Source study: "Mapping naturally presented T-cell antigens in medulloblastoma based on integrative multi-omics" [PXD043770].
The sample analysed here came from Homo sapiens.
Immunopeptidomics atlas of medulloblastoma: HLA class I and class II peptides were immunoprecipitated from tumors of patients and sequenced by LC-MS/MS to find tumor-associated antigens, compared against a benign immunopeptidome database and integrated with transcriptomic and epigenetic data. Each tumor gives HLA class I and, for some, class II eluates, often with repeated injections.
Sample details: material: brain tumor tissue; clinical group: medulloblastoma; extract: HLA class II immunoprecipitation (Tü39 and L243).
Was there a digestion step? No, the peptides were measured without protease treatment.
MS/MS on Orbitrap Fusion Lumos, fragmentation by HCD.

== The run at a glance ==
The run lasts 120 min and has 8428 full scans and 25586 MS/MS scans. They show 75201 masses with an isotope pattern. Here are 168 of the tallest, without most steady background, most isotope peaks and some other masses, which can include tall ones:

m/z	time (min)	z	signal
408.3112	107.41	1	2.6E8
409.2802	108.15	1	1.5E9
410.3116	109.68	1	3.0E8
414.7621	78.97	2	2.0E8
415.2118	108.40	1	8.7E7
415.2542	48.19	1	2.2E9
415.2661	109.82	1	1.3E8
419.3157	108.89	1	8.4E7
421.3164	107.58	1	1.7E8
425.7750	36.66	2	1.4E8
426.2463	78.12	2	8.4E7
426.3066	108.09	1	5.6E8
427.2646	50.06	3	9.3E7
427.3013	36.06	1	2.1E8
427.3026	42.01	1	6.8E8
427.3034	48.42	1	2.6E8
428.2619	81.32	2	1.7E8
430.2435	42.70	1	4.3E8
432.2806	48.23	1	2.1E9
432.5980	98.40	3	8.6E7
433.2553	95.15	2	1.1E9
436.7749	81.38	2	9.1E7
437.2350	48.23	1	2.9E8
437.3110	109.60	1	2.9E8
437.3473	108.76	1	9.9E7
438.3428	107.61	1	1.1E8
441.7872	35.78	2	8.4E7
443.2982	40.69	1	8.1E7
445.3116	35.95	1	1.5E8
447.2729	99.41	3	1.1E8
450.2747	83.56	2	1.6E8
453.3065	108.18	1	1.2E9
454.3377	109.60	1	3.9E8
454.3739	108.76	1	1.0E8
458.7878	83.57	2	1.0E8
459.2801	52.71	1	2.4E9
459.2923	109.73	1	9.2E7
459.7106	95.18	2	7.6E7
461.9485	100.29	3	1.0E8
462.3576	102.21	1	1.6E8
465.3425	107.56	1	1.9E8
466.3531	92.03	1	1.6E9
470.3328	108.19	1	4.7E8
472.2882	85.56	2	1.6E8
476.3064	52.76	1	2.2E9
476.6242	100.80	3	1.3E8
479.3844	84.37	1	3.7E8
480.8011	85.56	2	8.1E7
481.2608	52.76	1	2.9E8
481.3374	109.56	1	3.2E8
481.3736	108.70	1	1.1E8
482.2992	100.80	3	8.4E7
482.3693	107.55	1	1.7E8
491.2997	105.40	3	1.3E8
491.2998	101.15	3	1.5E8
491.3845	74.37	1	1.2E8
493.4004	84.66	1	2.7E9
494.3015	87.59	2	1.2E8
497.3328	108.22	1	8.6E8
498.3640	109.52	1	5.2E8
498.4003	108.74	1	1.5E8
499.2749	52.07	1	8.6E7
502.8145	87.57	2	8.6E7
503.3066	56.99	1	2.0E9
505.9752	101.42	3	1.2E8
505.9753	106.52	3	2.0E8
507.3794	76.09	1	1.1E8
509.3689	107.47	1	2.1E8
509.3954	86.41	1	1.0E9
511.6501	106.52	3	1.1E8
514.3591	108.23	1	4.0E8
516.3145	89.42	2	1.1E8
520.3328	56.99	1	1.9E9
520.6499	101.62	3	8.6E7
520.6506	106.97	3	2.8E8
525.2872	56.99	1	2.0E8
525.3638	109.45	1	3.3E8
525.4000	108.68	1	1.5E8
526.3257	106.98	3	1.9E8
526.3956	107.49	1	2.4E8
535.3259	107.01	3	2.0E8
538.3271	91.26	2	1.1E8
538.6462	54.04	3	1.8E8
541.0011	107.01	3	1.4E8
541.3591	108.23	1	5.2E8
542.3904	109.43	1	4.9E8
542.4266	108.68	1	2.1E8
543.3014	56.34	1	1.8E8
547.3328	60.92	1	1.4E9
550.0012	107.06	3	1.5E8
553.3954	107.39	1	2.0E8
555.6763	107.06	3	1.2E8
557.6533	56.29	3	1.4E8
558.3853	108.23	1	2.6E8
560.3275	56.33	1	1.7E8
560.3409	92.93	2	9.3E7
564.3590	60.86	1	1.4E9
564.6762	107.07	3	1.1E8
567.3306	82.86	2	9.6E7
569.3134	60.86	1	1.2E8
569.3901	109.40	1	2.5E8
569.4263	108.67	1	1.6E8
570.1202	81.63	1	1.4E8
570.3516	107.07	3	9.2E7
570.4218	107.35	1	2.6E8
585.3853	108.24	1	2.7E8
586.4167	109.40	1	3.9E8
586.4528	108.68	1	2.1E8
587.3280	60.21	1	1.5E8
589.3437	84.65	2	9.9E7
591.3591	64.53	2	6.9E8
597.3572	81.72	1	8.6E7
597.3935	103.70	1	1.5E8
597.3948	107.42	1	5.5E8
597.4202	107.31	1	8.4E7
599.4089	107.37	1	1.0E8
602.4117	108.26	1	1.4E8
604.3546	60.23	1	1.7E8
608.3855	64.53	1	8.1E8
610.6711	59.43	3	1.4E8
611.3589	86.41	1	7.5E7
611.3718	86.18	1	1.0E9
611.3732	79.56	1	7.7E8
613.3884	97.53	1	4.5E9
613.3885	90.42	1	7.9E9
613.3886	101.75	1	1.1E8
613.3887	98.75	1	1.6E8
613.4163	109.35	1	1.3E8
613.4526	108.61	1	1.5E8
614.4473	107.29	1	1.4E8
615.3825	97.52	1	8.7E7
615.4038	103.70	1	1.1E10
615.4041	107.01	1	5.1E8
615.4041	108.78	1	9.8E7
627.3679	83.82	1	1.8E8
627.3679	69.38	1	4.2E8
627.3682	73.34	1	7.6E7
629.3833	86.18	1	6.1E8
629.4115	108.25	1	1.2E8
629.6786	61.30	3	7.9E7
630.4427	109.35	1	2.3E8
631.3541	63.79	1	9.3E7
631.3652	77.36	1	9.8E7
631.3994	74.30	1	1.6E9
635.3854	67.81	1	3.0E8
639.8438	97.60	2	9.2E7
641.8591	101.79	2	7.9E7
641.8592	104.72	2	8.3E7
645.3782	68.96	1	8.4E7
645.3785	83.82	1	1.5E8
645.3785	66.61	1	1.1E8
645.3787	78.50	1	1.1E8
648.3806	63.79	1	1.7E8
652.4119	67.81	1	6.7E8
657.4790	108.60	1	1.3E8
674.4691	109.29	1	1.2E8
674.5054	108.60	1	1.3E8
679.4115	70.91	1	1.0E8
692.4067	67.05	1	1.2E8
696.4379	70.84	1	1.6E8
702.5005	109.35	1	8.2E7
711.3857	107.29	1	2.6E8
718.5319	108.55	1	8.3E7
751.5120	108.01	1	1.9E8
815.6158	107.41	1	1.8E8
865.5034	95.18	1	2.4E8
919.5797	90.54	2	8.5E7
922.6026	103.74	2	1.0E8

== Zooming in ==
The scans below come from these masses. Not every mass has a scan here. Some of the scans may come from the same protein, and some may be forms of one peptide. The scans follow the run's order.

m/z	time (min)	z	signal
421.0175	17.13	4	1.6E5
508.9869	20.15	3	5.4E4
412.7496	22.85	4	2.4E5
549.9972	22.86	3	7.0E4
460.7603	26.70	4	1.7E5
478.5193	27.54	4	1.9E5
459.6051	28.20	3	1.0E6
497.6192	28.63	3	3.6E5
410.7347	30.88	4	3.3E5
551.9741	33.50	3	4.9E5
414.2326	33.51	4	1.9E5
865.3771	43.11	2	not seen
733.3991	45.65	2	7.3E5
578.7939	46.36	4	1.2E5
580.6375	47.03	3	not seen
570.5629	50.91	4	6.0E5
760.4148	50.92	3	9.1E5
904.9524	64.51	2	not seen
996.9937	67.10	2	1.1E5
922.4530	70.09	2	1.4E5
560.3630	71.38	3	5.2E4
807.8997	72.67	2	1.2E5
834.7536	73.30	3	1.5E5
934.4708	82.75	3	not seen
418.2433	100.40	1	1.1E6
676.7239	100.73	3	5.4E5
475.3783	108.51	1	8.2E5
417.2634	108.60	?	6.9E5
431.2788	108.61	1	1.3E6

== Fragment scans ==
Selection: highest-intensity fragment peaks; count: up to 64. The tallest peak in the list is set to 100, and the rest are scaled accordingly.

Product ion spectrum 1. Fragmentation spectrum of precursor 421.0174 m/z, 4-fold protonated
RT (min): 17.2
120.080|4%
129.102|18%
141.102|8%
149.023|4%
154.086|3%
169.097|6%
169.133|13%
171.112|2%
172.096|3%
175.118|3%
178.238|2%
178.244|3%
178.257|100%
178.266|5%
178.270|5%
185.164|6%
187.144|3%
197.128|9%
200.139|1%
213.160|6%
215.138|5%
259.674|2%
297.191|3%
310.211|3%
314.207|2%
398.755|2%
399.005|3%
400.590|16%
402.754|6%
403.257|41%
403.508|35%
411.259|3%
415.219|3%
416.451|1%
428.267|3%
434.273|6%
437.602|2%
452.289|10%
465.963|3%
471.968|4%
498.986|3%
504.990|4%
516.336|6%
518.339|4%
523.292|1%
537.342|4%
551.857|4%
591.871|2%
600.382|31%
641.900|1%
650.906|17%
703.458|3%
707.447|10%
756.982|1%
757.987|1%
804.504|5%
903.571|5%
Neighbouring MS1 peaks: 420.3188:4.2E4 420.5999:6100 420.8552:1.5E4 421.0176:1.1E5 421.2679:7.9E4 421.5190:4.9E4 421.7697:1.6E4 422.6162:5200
Rank 1: APVLTPAKVTGKSKKR
Assignment confidence: secure, 99%
Fragment annotation: y1 = 175.118; y4 = 518.339; y4++ = 259.674; y6 = 703.458; y7 = 804.504; y7++ = 402.754; y8 = 903.571; y8++ = 452.289; y9++ = 516.336; y10++ = 551.857; y11++ = 600.382; y11+++ = 400.590; y12++ = 650.906; y12+++ = 434.273; y13++ = 707.447; y13+++ = 471.968; y14++ = 756.982; y14+++ = 504.990; y15+++ = 537.342; y15++++ = 403.257; b2 = 169.097; y11-NH3++ = 591.871; y12-H2O++ = 641.900; a2 = 141.102; internal PAK = 297.191; internal PVL = 310.211; internal VLT = 314.207; internal PVLT = 411.259; y15++++ isotope = 403.508

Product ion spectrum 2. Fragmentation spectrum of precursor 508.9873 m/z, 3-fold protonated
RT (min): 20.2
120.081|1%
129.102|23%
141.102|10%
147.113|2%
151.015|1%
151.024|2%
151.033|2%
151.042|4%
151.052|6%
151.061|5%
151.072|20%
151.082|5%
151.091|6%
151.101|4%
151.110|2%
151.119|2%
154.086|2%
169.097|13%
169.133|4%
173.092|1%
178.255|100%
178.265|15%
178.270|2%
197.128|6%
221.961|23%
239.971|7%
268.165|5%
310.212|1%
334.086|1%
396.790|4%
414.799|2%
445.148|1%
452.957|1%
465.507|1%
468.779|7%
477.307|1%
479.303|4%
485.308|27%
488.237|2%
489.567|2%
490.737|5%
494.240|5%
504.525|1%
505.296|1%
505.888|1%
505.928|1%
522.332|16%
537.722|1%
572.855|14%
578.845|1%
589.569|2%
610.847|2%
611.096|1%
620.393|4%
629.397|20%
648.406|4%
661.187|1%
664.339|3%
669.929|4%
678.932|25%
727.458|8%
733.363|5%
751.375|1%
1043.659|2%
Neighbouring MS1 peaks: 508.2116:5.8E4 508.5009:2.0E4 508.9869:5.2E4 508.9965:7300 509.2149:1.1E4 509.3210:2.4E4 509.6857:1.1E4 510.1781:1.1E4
Relative to scan 1, the neutral mass is about 156.10 Da lighter. Recurring here: that scan's b2. Shifted by that mass, divided by the ion's charge: that scan's y7 to 648.406 (y6 here), y11++ to 522.332 (y10++ here), y12++ to 572.855 (y11++ here), y13++ to 629.397 (y12++ here), y14++ to 678.932 (y13++ here).
Rank 1: APVLTPAKVTGKSKK
Assignment confidence: secure, 99%
Fragment annotation: y1 = 147.113; y6 = 648.406; y10 = 1043.659; y10++ = 522.332; y11++ = 572.855; y12++ = 629.397; y13++ = 678.932; y13+++ = 452.957; y14++ = 727.458; y14+++ = 485.308; b2 = 169.097; b3 = 268.165; y1-H2O = 129.102; y12-H2O++ = 620.393; y13-H2O++ = 669.929; a2 = 141.102; internal PVL = 310.212

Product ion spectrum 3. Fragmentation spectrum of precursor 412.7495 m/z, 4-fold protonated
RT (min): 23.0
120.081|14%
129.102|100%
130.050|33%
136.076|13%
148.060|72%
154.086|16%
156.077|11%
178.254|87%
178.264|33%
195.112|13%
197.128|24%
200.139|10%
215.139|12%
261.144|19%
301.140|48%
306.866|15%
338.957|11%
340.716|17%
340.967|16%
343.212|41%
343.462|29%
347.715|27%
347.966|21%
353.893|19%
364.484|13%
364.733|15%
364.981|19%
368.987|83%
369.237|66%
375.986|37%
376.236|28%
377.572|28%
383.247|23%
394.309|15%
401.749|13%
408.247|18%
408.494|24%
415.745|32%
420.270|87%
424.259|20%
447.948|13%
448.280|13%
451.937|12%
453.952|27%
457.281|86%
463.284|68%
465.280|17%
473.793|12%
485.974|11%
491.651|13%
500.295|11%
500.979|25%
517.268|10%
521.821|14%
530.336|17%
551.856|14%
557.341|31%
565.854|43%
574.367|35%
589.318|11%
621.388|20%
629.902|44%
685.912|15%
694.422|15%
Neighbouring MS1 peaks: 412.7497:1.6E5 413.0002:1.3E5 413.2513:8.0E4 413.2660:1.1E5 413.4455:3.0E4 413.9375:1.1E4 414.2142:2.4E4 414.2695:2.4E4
Rank 1: LRARRGHVLAKELE
Assignment confidence: secure, 99%
Fragment annotation: y1 = 148.060; y2 = 261.144; y5 = 589.318; b7++ = 424.259; b8++ = 473.793; b9++ = 530.336; b9+++ = 353.893; b10++ = 565.854; b10+++ = 377.572; b11++ = 629.902; b11+++ = 420.270; b12++ = 694.422; b12+++ = 463.284; b13+++ = 500.979; y1-H2O = 130.050; b7-NH3++ = 415.745; b8-NH3++ = 465.280; b9-NH3++ = 521.821; b10-NH3++ = 557.341; b11-NH3++ = 621.388; b12-NH3++ = 685.912; p-H2O++++ = 408.247; p-NH3++++ = 408.494

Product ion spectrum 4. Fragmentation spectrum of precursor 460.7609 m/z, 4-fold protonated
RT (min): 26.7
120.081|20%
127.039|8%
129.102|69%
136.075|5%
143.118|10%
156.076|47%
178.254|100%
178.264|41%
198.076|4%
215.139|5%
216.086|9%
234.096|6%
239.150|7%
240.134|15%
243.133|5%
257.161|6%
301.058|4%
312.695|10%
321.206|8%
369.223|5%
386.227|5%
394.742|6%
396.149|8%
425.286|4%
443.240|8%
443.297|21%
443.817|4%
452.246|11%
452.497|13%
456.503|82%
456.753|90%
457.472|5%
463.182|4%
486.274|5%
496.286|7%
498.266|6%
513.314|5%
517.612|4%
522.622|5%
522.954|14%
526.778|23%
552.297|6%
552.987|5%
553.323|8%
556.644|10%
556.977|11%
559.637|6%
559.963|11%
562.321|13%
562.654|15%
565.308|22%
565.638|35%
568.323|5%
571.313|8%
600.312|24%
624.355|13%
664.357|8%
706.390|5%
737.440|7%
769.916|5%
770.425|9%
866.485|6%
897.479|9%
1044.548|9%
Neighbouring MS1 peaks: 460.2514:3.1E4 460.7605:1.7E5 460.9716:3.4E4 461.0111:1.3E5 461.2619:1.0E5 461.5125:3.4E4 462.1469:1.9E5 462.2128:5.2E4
Rank 1: KQQKKFGEEIARLQH
Assignment confidence: secure, 99%
Fragment annotation: y1 = 156.076; y4 = 553.323; y5 = 624.355; y6 = 737.440; y6++ = 369.223; y7 = 866.485; y8++ = 498.266; y9++ = 526.778; y10++ = 600.312; y11++ = 664.357; y11+++ = 443.240; y14+++ = 571.313; b2 = 257.161; b4 = 513.314; b5++ = 321.206; b6++ = 394.742; b9++ = 552.297; b14+++ = 562.321; b2-H2O = 239.150; b2-NH3 = 240.134; b2-H2O++ = 120.081; b4-NH3 = 496.286; b5-NH3++ = 312.695; b6-NH3++ = 386.227; p-NH3++++ = 456.503; internal FGEE = 463.182; p-NH3++++ isotope = 456.753; b14+++ isotope = 562.654

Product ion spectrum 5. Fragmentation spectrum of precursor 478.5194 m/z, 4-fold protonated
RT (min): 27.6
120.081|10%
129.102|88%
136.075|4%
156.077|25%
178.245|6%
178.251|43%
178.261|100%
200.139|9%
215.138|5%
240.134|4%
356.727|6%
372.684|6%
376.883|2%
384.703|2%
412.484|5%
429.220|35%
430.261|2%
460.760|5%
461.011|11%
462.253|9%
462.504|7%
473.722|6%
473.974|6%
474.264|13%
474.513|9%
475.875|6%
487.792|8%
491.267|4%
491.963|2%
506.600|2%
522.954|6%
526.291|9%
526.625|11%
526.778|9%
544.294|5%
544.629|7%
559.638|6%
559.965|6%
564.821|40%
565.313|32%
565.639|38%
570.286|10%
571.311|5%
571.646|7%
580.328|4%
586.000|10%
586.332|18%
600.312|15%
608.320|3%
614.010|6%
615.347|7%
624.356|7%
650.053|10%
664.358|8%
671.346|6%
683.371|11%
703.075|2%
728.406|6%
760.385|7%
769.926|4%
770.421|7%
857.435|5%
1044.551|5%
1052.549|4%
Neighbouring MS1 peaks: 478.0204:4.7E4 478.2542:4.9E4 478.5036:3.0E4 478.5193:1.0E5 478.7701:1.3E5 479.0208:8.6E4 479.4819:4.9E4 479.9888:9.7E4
Relative to scan 4, this peptide measures about 71.03 Da heavier. Recurring here: that scan's y1, y5, y9++, y10++, y11++ and y14+++. Moved by the same mass, divided by the ion's charge: that scan's b5++ to 356.727 (b6++ here), b6++ to 430.261 (b7++ here), b14+++ to 586.000 (b15+++ here).
Rank 1: AKQQKKFGEEIARLQH
Assignment confidence: secure, 99%
Fragment annotation: y1 = 156.077; y5 = 624.356; y9 = 1052.549; y9++ = 526.778; y10++ = 600.312; y11++ = 664.358; y12++ = 728.406; y14+++ = 571.311; y15+++ = 614.010; y15++++ = 460.760; b2 = 200.139; b6++ = 356.727; b7++ = 430.261; b15+++ = 586.000; p-NH3++++ = 474.264; immonium F = 120.081; p-NH3++++ isotope = 474.513; y14+++ isotope = 571.646; b15+++ isotope = 586.332

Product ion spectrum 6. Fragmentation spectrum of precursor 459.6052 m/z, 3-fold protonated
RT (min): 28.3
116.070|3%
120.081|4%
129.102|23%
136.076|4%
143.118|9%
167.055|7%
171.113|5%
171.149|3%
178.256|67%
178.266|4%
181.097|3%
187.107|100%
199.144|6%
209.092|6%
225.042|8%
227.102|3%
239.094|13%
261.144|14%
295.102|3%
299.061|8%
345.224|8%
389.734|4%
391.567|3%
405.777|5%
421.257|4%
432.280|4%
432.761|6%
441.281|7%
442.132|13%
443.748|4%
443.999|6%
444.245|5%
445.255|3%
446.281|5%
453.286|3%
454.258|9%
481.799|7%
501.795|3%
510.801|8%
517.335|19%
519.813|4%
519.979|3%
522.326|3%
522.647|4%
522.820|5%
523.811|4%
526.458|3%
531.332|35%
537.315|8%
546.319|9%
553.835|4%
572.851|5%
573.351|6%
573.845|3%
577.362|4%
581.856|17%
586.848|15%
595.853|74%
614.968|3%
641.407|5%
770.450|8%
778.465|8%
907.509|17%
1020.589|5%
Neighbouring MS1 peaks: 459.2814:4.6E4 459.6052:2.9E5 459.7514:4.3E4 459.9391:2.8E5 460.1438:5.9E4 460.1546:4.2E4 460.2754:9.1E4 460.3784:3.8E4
Rank 1: GLIHRKTVGVEPA
Assignment confidence: secure, 99%
Fragment annotation: y2 = 187.107; b2 = 171.113; b4 = 421.257; b5 = 577.362; b8++ = 453.286; b9++ = 481.799; b10++ = 531.332; b11++ = 595.853; b10-H2O++ = 522.326; b10-NH3++ = 522.820; b11-H2O++ = 586.848; a2 = 143.118

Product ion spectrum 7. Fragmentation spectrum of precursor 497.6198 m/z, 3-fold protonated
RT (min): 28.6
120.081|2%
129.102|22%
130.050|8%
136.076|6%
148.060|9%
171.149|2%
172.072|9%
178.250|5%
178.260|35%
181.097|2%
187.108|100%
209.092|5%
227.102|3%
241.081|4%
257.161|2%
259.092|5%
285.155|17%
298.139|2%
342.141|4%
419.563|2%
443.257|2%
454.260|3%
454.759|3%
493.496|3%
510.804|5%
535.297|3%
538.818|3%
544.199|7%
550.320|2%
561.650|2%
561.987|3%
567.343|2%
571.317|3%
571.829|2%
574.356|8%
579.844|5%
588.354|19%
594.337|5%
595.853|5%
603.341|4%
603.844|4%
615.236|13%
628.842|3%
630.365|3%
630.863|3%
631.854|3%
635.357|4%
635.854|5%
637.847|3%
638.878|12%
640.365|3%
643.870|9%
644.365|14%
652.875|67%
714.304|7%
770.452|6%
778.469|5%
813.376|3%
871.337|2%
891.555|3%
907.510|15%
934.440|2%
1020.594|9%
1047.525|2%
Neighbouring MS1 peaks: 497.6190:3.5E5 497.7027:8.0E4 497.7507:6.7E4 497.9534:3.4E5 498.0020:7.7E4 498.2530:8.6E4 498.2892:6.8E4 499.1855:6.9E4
Compared with scan 6, this peptide measures about 114.04 Da heavier. Shared peaks include scan 6's y2. Moved by the same mass, divided by the ion's charge: scan 6's b2 to 285.155 (b3 here), b4 to 535.297 (b5 here), b9++ to 538.818 (b10++ here), b10++ to 588.354 (b11++ here), b11++ to 652.875 (b12++ here).
Rank 1: NGLIHRKTVGVEPA
Assignment confidence: secure, 99%
Fragment annotation: y2 = 187.108; y11++ = 603.844; b2 = 172.072; b3 = 285.155; b5 = 535.297; b10++ = 538.818; b11++ = 588.354; b12++ = 652.875; y3-H2O = 298.139; b11-NH3++ = 579.844; b12-H2O++ = 643.870; b12-NH3++ = 644.365; a3 = 257.161; internal EP-H2O = 209.092; internal EP = 227.102

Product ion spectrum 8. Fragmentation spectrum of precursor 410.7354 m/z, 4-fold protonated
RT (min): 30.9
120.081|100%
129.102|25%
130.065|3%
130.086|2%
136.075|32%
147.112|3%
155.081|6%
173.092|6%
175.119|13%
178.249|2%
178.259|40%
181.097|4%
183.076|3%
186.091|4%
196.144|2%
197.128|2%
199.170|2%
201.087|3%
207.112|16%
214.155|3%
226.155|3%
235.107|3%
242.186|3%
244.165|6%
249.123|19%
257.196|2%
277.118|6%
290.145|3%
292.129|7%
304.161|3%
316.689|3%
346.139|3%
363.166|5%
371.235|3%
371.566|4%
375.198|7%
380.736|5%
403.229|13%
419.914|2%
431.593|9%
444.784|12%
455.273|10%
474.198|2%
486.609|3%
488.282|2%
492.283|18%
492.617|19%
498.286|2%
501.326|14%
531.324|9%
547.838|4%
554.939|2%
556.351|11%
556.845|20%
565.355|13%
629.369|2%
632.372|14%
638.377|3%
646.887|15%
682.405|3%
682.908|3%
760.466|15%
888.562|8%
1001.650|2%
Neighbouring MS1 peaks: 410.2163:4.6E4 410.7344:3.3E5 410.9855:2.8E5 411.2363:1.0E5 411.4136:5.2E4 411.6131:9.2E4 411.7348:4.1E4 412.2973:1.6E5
Rank 1: FEAYQIKKTKLDR
Assignment confidence: secure, 99%
Fragment annotation: y1 = 175.119; y2 = 290.145; y3 = 403.229; y4 = 531.324; y5 = 632.372; y5++ = 316.689; y6 = 760.466; y6++ = 380.736; y7 = 888.562; y7++ = 444.784; y8 = 1001.650; y8++ = 501.326; y9++ = 565.355; y10++ = 646.887; y10+++ = 431.593; y11++ = 682.405; y11+++ = 455.273; y12+++ = 498.286; b2 = 277.118; y9-H2O++ = 556.351; y9-NH3++ = 556.845; y10-NH3++ = 638.377; a2 = 249.123; internal EA-CO = 173.092; internal EA-H2O = 183.076; internal EA = 201.087; internal AY-CO = 207.112; internal AY = 235.107; internal IK = 242.186; internal KK = 257.196; internal YQ = 292.129; internal AYQ = 363.166; immonium F = 120.081; immonium Y = 136.075; y11++ isotope = 682.908

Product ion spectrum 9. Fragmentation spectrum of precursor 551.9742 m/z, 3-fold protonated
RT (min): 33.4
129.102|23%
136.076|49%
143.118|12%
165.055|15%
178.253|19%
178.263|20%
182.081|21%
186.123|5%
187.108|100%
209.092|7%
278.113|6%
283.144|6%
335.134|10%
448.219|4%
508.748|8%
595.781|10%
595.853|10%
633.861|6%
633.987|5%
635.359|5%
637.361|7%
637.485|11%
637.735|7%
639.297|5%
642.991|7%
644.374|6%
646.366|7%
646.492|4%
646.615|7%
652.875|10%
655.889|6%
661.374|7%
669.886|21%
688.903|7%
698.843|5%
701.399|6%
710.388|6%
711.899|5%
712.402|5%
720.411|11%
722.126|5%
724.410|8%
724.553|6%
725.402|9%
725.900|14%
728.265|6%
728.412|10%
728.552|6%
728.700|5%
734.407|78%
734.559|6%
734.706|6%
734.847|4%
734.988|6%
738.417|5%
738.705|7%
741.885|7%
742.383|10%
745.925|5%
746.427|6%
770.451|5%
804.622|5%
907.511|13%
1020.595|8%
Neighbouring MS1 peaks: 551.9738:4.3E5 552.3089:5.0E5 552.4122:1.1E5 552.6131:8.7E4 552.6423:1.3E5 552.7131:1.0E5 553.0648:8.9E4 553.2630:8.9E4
Compared with scan 7, the neutral mass is about 163.06 Da heavier. Shared peaks include scan 7's y2. Shifted by that mass, divided by the ion's charge: scan 7's b2 to 335.134 (b3 here), b3 to 448.219 (b4 here), b11++ to 669.886 (b12++ here), b12++ to 734.407 (b13++ here).
Rank 1: YNGLIHRKTVGVEPA
Assignment confidence: probable, 90%
Fragment annotation: y2 = 187.108; y13++ = 688.903; y14++ = 745.925; b2 = 278.113; b3 = 335.134; b4 = 448.219; b12++ = 669.886; b13++ = 734.407; b12-NH3++ = 661.374; b13-H2O++ = 725.402; b13-NH3++ = 725.900; immonium Y = 136.076; y14++ isotope = 746.427

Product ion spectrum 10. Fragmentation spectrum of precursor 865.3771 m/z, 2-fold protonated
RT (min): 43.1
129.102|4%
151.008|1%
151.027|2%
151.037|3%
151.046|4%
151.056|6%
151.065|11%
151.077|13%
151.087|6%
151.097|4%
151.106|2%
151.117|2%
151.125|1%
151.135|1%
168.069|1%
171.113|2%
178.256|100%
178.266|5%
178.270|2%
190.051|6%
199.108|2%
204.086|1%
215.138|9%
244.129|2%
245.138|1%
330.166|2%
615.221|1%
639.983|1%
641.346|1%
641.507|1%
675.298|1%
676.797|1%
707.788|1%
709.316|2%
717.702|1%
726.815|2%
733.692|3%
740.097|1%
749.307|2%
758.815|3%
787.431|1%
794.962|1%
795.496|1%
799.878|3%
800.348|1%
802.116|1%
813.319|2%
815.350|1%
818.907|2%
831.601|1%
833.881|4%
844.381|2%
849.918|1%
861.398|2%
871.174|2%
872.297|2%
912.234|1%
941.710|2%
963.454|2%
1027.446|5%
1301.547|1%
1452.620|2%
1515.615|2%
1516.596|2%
Rank 1: TPGSSSWPTHSQM[Oxidation]DPV
Assignment confidence: uncertain, 40%
Fragment annotation: y2 = 215.138; y3 = 330.166; y9 = 1027.446; b2 = 199.108; b8 = 800.348; b14 = 1515.615; y9-CH4SO = 963.454; b14-H2O++ = 749.307; a2 = 171.113

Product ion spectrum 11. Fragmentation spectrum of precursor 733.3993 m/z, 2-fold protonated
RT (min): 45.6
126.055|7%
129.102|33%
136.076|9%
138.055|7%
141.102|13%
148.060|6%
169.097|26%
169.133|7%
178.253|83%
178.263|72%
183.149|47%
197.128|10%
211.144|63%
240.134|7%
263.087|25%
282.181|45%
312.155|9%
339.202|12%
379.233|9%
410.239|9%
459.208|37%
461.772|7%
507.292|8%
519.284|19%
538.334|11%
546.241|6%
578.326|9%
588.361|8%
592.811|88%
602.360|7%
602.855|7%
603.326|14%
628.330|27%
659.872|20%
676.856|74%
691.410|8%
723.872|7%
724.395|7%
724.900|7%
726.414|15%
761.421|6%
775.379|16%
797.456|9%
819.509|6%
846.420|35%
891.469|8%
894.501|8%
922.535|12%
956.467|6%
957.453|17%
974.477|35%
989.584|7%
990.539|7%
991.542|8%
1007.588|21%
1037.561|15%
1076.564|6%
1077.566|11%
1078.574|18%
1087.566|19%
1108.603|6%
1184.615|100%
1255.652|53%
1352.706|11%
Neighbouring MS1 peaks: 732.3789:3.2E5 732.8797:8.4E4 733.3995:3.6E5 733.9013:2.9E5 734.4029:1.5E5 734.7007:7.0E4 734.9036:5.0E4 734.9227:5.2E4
Rank 1: IPAPIQAKTSPVDE
Assignment confidence: secure, 99%
Fragment annotation: y1 = 148.060; y2 = 263.087; y4 = 459.208; y5 = 546.241; y7 = 775.379; y8 = 846.420; y9 = 974.477; y10 = 1087.566; y11 = 1184.615; y11++ = 592.811; y12 = 1255.652; y12++ = 628.330; y13 = 1352.706; y13++ = 676.856; b2 = 211.144; b3 = 282.181; b4 = 379.233; b7 = 691.410; b8 = 819.509; b10 = 1007.588; b12++ = 602.360; b13++ = 659.872; y9-H2O = 956.467; y9-NH3 = 957.453; b10-H2O = 989.584; a2 = 183.149; p-H2O++ = 724.395; internal PA-CO = 141.102; internal PA = 169.097; internal PV-CO = 169.133; internal PV = 197.128; internal PVD = 312.155; internal PIQ = 339.202; internal APIQ = 410.239; internal PAPIQ = 507.292; internal PIQAK = 538.334; internal PAPIQA = 578.326; p-H2O++ isotope = 724.900

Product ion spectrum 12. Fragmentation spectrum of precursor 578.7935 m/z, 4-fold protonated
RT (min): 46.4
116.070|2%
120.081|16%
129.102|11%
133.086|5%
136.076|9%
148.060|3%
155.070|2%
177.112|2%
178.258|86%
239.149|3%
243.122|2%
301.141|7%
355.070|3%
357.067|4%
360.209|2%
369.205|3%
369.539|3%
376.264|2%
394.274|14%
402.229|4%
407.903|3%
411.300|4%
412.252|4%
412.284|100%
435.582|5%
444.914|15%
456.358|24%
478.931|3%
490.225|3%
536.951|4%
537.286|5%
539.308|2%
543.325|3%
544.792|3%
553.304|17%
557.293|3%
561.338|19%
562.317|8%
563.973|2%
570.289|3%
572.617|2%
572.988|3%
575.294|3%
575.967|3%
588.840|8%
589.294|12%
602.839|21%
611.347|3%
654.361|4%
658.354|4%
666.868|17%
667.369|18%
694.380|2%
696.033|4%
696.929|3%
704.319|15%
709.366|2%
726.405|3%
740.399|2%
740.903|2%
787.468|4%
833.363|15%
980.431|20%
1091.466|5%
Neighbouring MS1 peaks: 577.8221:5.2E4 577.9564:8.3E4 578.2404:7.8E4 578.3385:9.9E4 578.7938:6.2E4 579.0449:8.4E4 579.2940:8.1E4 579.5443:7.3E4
Rank 1: TRRPRGFAYVQFEDVRDAE
Assignment confidence: probable, 90%
Fragment annotation: y1 = 148.060; y4 = 490.225; y5 = 589.294; y6 = 704.319; y7 = 833.363; y8 = 980.431; b9++ = 553.304; b9+++ = 369.205; b10++ = 602.839; b10+++ = 402.229; b11++ = 666.868; b11+++ = 444.914; b12++ = 740.399; b13+++ = 536.951; b14+++ = 575.294; y9-NH3 = 1091.466; b9-NH3++ = 544.792; b11-NH3++ = 658.354; immonium F = 120.081; immonium Y = 136.076; b9+++ isotope = 369.539; b13+++ isotope = 537.286; b11++ isotope = 667.369; b12++ isotope = 740.903

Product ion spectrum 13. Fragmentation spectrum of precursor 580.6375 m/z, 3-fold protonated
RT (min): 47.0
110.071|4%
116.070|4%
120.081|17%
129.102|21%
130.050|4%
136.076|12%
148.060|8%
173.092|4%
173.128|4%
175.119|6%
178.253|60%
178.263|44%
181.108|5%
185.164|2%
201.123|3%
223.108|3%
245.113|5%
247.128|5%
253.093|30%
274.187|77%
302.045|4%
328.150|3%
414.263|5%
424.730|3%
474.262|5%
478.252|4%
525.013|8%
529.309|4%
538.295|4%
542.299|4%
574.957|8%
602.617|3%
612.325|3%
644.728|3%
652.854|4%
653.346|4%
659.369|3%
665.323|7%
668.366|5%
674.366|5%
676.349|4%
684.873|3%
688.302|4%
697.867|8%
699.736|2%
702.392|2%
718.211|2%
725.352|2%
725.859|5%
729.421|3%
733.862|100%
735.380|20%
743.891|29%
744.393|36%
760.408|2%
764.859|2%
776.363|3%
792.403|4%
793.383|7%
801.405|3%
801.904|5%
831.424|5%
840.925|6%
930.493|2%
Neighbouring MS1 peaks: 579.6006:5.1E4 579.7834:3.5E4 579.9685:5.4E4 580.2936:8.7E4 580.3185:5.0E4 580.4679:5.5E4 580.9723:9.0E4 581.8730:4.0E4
Rank 1: RPRGFAYVQFEDVR
Assignment confidence: secure, 99%
Fragment annotation: y1 = 175.119; y2 = 274.187; y5 = 665.323; y6 = 793.383; y13++ = 792.403; b7++ = 424.730; b8++ = 474.262; b9++ = 538.295; b11++ = 676.349; b12++ = 733.862; y6-NH3 = 776.363; b6-NH3 = 668.366; b7-NH3 = 831.424; b8-NH3 = 930.493; b12-NH3++ = 725.352; p-NH3+++ = 574.957; immonium F = 120.081; immonium Y = 136.076

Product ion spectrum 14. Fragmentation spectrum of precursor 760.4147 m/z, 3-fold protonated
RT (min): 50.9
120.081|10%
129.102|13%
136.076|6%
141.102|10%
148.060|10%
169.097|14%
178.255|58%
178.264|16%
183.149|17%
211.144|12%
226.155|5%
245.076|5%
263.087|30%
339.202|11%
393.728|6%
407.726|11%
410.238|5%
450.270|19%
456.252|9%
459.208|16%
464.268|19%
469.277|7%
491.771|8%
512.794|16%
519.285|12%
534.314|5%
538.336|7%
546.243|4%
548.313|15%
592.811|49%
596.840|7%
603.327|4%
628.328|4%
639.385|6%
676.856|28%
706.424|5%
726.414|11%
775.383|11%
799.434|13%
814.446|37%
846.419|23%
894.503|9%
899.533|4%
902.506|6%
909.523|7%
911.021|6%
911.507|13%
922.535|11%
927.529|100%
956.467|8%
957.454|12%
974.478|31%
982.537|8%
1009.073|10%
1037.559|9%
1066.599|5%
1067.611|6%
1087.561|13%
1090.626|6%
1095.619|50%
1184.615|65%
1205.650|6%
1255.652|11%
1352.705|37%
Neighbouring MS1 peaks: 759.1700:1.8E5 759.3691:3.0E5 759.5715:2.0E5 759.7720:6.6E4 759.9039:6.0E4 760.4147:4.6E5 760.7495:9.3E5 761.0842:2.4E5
Relative to scan 11, the neutral mass is about 813.44 Da heavier. Shared peaks include scan 11's y9, y10, y11, y11++, y12, y12++, y13 and y13++. Shifted by that mass, divided by the ion's charge: scan 11's b3 to 1095.619 (b10 here), b12++ to 1009.073 (b19++ here), b13++ to 1066.599 (b20++ here).
Rank 1: KPKDPTFIPAPIQAKTSPVDE
Assignment confidence: secure, 99%
Fragment annotation: y1 = 148.060; y2 = 263.087; y4 = 459.208; y5 = 546.243; y7 = 775.383; y8 = 846.419; y9 = 974.478; y10 = 1087.561; y11 = 1184.615; y11++ = 592.811; y12 = 1255.652; y12++ = 628.328; y13 = 1352.705; y13++ = 676.856; b2 = 226.155; b4 = 469.277; b7 = 814.446; b7++ = 407.726; b8 = 927.529; b8++ = 464.268; b9++ = 512.794; b10 = 1095.619; b10++ = 548.313; b11++ = 596.840; b17++ = 911.021; b19++ = 1009.073; b20++ = 1066.599; y2-H2O = 245.076; y9-H2O = 956.467; y9-NH3 = 957.454; b8-H2O = 909.523; b17-NH3++ = 902.506; a8 = 899.533; internal PA-CO = 141.102; internal PA = 169.097; internal IP-CO = 183.149; internal IP = 211.144; internal PIQ = 339.202; internal APIQ = 410.238; internal PIQAK = 538.336; internal PIQAKT = 639.385; immonium F = 120.081

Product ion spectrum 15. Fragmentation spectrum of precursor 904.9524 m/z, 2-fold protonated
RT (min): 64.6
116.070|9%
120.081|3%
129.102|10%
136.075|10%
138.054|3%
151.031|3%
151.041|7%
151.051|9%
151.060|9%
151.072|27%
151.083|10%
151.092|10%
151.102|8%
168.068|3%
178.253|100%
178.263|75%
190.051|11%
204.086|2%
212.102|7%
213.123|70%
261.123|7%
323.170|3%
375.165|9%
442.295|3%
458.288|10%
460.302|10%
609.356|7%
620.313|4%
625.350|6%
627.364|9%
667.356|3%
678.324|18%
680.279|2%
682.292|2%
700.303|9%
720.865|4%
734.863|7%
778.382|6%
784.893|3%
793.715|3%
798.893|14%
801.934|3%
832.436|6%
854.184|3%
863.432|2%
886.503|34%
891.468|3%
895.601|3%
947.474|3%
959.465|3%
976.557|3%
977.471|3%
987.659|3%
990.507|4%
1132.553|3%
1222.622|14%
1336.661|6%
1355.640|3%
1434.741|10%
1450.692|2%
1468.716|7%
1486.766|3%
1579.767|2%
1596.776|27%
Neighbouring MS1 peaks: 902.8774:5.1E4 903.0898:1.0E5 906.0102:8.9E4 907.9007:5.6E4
Rank 1: YPNPSFLGTPSHGIQPP
Assignment confidence: secure, 99%
Fragment annotation: y1 = 116.070; y2 = 213.123; y8 = 832.436; y10 = 990.507; y14 = 1434.741; b2 = 261.123; b3 = 375.165; b9 = 977.471; b13 = 1355.640; b13++ = 678.324; b14 = 1468.716; b14++ = 734.863; b15 = 1596.776; b15++ = 798.893; y3-H2O = 323.170; b9-H2O = 959.465; internal PSHGIQ = 620.313; immonium F = 120.081; immonium Y = 136.075

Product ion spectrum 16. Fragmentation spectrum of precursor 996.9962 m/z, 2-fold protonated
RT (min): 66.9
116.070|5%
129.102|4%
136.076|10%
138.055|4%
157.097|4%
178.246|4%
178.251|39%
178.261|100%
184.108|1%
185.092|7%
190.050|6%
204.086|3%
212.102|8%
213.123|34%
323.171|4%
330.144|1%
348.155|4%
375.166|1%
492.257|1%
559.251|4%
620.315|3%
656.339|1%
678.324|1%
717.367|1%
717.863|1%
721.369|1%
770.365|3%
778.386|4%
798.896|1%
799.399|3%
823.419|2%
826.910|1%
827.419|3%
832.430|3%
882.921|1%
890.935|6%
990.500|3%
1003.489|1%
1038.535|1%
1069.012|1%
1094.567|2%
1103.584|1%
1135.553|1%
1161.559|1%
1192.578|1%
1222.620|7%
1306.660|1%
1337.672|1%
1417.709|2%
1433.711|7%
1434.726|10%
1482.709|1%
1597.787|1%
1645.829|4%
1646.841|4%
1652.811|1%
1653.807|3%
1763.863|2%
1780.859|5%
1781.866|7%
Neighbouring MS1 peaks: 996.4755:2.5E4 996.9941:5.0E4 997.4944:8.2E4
Relative to scan 15, the neutral mass is about 184.09 Da heavier. The peaks in common include scan 15's y1, y2, y8, y10 and y14. Shifted by that mass, divided by the ion's charge: that scan's b3 to 559.251 (b5 here), b9 to 1161.559 (b11 here), b13++ to 770.365 (b15++ here), b14 to 1652.811 (b16 here), b14++ to 826.910 (b16++ here).
Rank 1: SPYPNPSFLGTPSHGIQPP
Assignment confidence: secure, 99%
Fragment annotation: y1 = 116.070; y2 = 213.123; y8 = 832.430; y10 = 990.500; y11 = 1103.584; y13 = 1337.672; y14 = 1434.726; y16 = 1645.829; y16++ = 823.419; b2 = 185.092; b3 = 348.155; b5 = 559.251; b9 = 1003.489; b11 = 1161.559; b14 = 1482.709; b15++ = 770.365; b16 = 1652.811; b16++ = 826.910; b17 = 1780.859; b17++ = 890.935; y3-H2O = 323.171; y7-H2O = 717.367; y14-NH3 = 1417.709; b3-H2O = 330.144; a2 = 157.097; internal YPN = 375.166; internal PSHGI = 492.257; internal PSHGIQ = 620.315; internal PNPSFL = 656.339; immonium Y = 136.076; y16 isotope = 1646.841; b17 isotope = 1781.866

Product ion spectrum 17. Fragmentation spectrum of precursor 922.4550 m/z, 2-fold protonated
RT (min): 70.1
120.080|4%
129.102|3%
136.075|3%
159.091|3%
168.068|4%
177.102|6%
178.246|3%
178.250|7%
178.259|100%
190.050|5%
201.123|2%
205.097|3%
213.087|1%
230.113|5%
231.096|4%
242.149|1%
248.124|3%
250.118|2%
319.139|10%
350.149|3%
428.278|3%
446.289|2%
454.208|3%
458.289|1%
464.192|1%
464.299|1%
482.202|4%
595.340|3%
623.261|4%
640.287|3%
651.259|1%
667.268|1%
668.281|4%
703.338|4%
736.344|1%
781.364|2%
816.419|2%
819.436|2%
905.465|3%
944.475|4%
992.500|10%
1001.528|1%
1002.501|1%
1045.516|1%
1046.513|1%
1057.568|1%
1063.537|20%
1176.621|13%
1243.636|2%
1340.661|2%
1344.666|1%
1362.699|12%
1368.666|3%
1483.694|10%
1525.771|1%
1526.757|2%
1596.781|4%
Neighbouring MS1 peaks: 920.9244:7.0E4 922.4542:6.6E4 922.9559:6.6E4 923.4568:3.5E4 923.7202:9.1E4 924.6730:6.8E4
Rank 1: GFNYWIASSRSVDLQT
Assignment confidence: secure, 99%
Fragment annotation: y2 = 248.124; y8 = 905.465; y9 = 992.500; y10 = 1063.537; y11 = 1176.621; y12 = 1362.699; y13 = 1525.771; b2 = 205.097; b3 = 319.139; b4 = 482.202; b5 = 668.281; b6 = 781.364; b12 = 1368.666; b13 = 1483.694; b14 = 1596.781; y2-H2O = 230.113; y2-NH3 = 231.096; y10-H2O = 1045.516; y10-NH3 = 1046.513; b4-H2O = 464.192; b5-NH3 = 651.259; a2 = 177.102; a4 = 454.208; a5 = 640.287; internal LQ = 242.149; internal YW = 350.149; immonium F = 120.080; immonium Y = 136.075; immonium W = 159.091

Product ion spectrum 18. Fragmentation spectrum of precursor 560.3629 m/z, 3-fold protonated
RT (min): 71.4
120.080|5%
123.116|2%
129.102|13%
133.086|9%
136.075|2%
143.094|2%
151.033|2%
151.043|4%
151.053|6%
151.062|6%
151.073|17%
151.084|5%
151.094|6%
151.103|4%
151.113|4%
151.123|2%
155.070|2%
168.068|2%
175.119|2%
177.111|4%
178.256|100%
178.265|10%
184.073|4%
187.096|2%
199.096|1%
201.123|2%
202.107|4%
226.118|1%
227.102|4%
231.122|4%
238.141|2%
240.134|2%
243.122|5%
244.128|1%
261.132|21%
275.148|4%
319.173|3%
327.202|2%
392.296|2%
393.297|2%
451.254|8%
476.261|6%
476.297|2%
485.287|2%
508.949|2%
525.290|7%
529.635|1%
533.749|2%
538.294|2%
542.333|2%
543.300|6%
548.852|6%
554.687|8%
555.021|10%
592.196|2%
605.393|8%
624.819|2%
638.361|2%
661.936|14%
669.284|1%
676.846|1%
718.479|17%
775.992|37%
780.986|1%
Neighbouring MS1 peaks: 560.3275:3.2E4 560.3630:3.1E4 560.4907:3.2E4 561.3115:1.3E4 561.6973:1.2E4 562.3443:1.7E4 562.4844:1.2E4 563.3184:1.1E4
Rank 1: KDIILPFRVIPLVR
Assignment confidence: probable, 90%
Fragment annotation: y1 = 175.119; y9++ = 548.852; y10++ = 605.393; y11++ = 661.936; y12++ = 718.479; y13++ = 775.992; b2 = 244.128; b2-H2O = 226.118; b2-NH3 = 227.102; p-NH3+++ = 554.687; immonium F = 120.080; p-NH3+++ isotope = 555.021

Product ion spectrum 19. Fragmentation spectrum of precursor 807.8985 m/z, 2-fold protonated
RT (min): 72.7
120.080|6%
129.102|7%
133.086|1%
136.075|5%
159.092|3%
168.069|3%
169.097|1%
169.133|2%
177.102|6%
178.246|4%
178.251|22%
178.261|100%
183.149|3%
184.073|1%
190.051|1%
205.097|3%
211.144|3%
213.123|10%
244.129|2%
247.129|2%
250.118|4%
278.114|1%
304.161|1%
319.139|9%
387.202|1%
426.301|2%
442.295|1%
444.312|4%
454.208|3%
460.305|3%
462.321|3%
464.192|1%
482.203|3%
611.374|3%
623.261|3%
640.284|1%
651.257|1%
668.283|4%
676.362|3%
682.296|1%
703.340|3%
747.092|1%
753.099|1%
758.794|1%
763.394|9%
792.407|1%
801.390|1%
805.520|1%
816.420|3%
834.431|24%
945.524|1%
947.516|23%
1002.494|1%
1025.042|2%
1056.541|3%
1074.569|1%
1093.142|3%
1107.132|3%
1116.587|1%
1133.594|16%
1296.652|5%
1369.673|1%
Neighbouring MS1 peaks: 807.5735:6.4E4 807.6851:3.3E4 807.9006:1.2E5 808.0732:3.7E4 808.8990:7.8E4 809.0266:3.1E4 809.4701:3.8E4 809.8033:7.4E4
Compared with scan 17, this peptide measures about 229.11 Da lighter. Recurring here: scan 17's b2, b3, b4 and b5. Moved by the same mass: scan 17's y8 to 676.362 (y6 here), y9 to 763.394 (y7 here), y10 to 834.431 (y8 here), y11 to 947.516 (y9 here), y12 to 1133.594 (y10 here).
Rank 1: GFNYWIASSRSVDL
Assignment confidence: secure, 99%
Fragment annotation: y2 = 247.129; y6 = 676.362; y7 = 763.394; y8 = 834.431; y9 = 947.516; y10 = 1133.594; y11 = 1296.652; b2 = 205.097; b3 = 319.139; b4 = 482.203; b5 = 668.283; y8-H2O = 816.420; b4-H2O = 464.192; b5-NH3 = 651.257; a2 = 177.102; a4 = 454.208; a5 = 640.284; immonium F = 120.080; immonium Y = 136.075; immonium W = 159.092

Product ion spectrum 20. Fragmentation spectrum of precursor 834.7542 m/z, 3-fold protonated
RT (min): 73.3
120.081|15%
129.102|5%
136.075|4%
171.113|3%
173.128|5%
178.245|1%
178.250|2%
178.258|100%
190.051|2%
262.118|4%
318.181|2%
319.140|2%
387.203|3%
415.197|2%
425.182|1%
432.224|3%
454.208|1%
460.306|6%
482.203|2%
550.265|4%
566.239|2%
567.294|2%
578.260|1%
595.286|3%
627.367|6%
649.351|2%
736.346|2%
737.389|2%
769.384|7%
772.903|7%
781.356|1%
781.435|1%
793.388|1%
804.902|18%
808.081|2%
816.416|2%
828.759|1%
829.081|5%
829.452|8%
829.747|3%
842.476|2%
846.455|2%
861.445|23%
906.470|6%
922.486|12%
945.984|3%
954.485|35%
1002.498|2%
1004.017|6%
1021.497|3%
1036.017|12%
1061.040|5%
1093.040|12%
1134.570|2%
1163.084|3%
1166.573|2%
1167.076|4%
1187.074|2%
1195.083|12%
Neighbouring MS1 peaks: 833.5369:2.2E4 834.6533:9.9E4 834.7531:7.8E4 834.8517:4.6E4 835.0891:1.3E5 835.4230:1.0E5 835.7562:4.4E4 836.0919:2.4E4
Rank 1: LGFNYWIASSRSVDLQTRIM[Oxidation]E
Assignment confidence: secure, 99%
Fragment annotation: y6 = 793.388; y7 = 906.470; y8 = 1021.497; y13++ = 769.384; y14++ = 804.902; y15++ = 861.445; y16++ = 954.485; y17++ = 1036.017; y18++ = 1093.040; y19++ = 1166.573; y20++ = 1195.083; b2 = 171.113; b3 = 318.181; b4 = 432.224; b5 = 595.286; y7-CH4SO = 842.476; y13-CH4SO++ = 737.389; y14-CH4SO++ = 772.903; y15-CH4SO++ = 829.452; y16-CH4SO++ = 922.486; y17-CH4SO++ = 1004.017; y18-CH4SO++ = 1061.040; y19-CH4SO++ = 1134.570; y20-CH4SO++ = 1163.084; b4-NH3 = 415.197; b5-NH3 = 578.260; a5 = 567.294; p-NH3+++ = 829.081; internal FN = 262.118; internal GFN = 319.140; internal FNY = 425.182; internal GFNY = 482.203; immonium F = 120.081; immonium Y = 136.075; y19++ isotope = 1167.076

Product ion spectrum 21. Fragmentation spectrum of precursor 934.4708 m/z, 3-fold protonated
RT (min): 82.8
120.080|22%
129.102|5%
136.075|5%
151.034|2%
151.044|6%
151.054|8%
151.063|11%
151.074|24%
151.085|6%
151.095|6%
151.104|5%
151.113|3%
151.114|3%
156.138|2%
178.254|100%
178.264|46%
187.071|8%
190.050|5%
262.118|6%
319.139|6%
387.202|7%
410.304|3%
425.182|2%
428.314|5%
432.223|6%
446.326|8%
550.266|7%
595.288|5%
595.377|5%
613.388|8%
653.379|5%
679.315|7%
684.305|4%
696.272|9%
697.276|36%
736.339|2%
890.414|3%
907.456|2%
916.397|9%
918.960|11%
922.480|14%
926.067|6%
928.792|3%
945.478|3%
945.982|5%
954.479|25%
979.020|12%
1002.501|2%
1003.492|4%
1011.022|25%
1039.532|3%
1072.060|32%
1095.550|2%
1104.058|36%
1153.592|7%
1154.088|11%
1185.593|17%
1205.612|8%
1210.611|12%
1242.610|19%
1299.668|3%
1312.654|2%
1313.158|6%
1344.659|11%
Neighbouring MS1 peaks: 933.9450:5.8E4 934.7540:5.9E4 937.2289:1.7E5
Compared with scan 20, the neutral mass is about 299.15 Da heavier. Recurring here: that scan's b4 and b5. Moved by the same mass, divided by the ion's charge: that scan's y7 to 1205.612 (y10 here), y13++ to 918.960 (y16++ here), y14++ to 954.479 (y17++ here), y15++ to 1011.022 (y18++ here), y16++ to 1104.058 (y19++ here).
Rank 1: LGFNYWIASSRSVDLQTRIM[Oxidation]ELEG
Assignment confidence: probable, 90%
Fragment annotation: y10 = 1205.612; y16++ = 918.960; y17++ = 954.479; y18++ = 1011.022; y19++ = 1104.058; y20++ = 1185.593; y23++ = 1344.659; b4 = 432.223; b5 = 595.288; b21++ = 1242.610; y2-H2O = 187.071; y17-CH4SO++ = 922.480; y17-H2O++ = 945.478; y18-CH4SO++ = 979.020; y18-NH3++ = 1002.501; y19-CH4SO++ = 1072.060; y19-NH3++ = 1095.550; y20-CH4SO++ = 1153.592; y23-CH4SO++ = 1312.654; b18-NH3++ = 1039.532; p-NH3+++ = 928.792; internal GFN = 319.139; internal FNY = 425.182; immonium F = 120.080; immonium Y = 136.075; y17-H2O++ isotope = 945.982; y20-CH4SO++ isotope = 1154.088; y23-CH4SO++ isotope = 1313.158

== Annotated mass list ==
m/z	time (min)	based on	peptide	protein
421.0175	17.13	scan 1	APVLTPAKVTGKSKKR	KRTCAP2
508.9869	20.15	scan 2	APVLTPAKVTGKSKK	KRTCAP2
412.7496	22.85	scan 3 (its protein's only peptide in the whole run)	LRARRGHVLAKELE	IGF2 (rests on one peptide)
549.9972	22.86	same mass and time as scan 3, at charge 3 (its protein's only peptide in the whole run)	LRARRGHVLAKELE	IGF2 (rests on one peptide)
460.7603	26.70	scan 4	KQQKKFGEEIARLQH	PDCD6IP
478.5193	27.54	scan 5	AKQQKKFGEEIARLQH	PDCD6IP
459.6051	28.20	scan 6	GLIHRKTVGVEPA	RPL28
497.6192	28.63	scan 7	NGLIHRKTVGVEPA	RPL28
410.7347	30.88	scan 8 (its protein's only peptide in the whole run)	FEAYQIKKTKLDR	VPS37B (rests on one peptide)
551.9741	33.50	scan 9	YNGLIHRKTVGVEPA	RPL28
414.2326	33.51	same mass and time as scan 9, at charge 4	YNGLIHRKTVGVEPA	RPL28
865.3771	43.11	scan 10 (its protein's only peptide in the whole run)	TPGSSSWPTHSQM[Oxidation]DPV (only a guess)	CMKLR1, if the peptide is right (rests on one peptide)
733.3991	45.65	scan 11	IPAPIQAKTSPVDE	AGT
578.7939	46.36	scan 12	TRRPRGFAYVQFEDVRDAE	SRSF10 (or a close relative)
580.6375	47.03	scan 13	RPRGFAYVQFEDVR	SRSF10 (or a close relative)
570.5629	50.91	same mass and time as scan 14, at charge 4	KPKDPTFIPAPIQAKTSPVDE	AGT
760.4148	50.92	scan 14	KPKDPTFIPAPIQAKTSPVDE	AGT
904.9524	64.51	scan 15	YPNPSFLGTPSHGIQPP	NUP155
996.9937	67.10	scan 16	SPYPNPSFLGTPSHGIQPP	NUP155
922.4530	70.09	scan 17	GFNYWIASSRSVDLQT	GOLM1
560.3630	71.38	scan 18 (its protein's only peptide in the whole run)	KDIILPFRVIPLVR	AP2M1 (rests on one peptide)
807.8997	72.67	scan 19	GFNYWIASSRSVDL	GOLM1
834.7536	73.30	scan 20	LGFNYWIASSRSVDLQTRIM[Oxidation]E	GOLM1
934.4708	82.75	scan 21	LGFNYWIASSRSVDLQTRIM[Oxidation]ELEG	GOLM1
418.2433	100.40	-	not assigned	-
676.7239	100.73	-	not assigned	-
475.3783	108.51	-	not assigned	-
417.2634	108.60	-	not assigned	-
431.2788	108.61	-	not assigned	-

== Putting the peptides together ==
- Scans 1 and 2: 2 peptides of Dolichyl-diphosphooligosaccharide--protein glycosyltransferase subunit KCP2 (KRTCAP2, Q8N6L1). These scans cover residues 120-135 of its 136 residues.
- Scans 4 and 5: 2 peptides of Programmed cell death 6-interacting protein (PDCD6IP, Q8WUM4). These scans cover residues 264-279 of its 868 residues.
- Scans 6, 7 and 9: 3 peptides of Large ribosomal subunit protein eL28 (RPL28, P46779). These scans cover residues 40-54 of its 137 residues.
- Scans 11 and 14: 2 peptides of Angiotensinogen (AGT, P01019). These scans cover residues 52-72 of its 476 residues.
- Scans 12 and 13: 2 peptides of Serine/arginine-rich splicing factor 10 (SRSF10, O75494). These scans cover residues 47-65 of its 262 residues. Each could also come from a close relative.
- Scans 15 and 16: 2 peptides of Nuclear pore complex protein Nup155 (NUP155, O75694). These scans cover residues 612-630 of its 1391 residues.
- Scans 17, 19, 20 and 21: 4 peptides of Golgi membrane protein 1 (GOLM1, Q8NBJ4). These scans cover residues 28-51 of its 401 residues.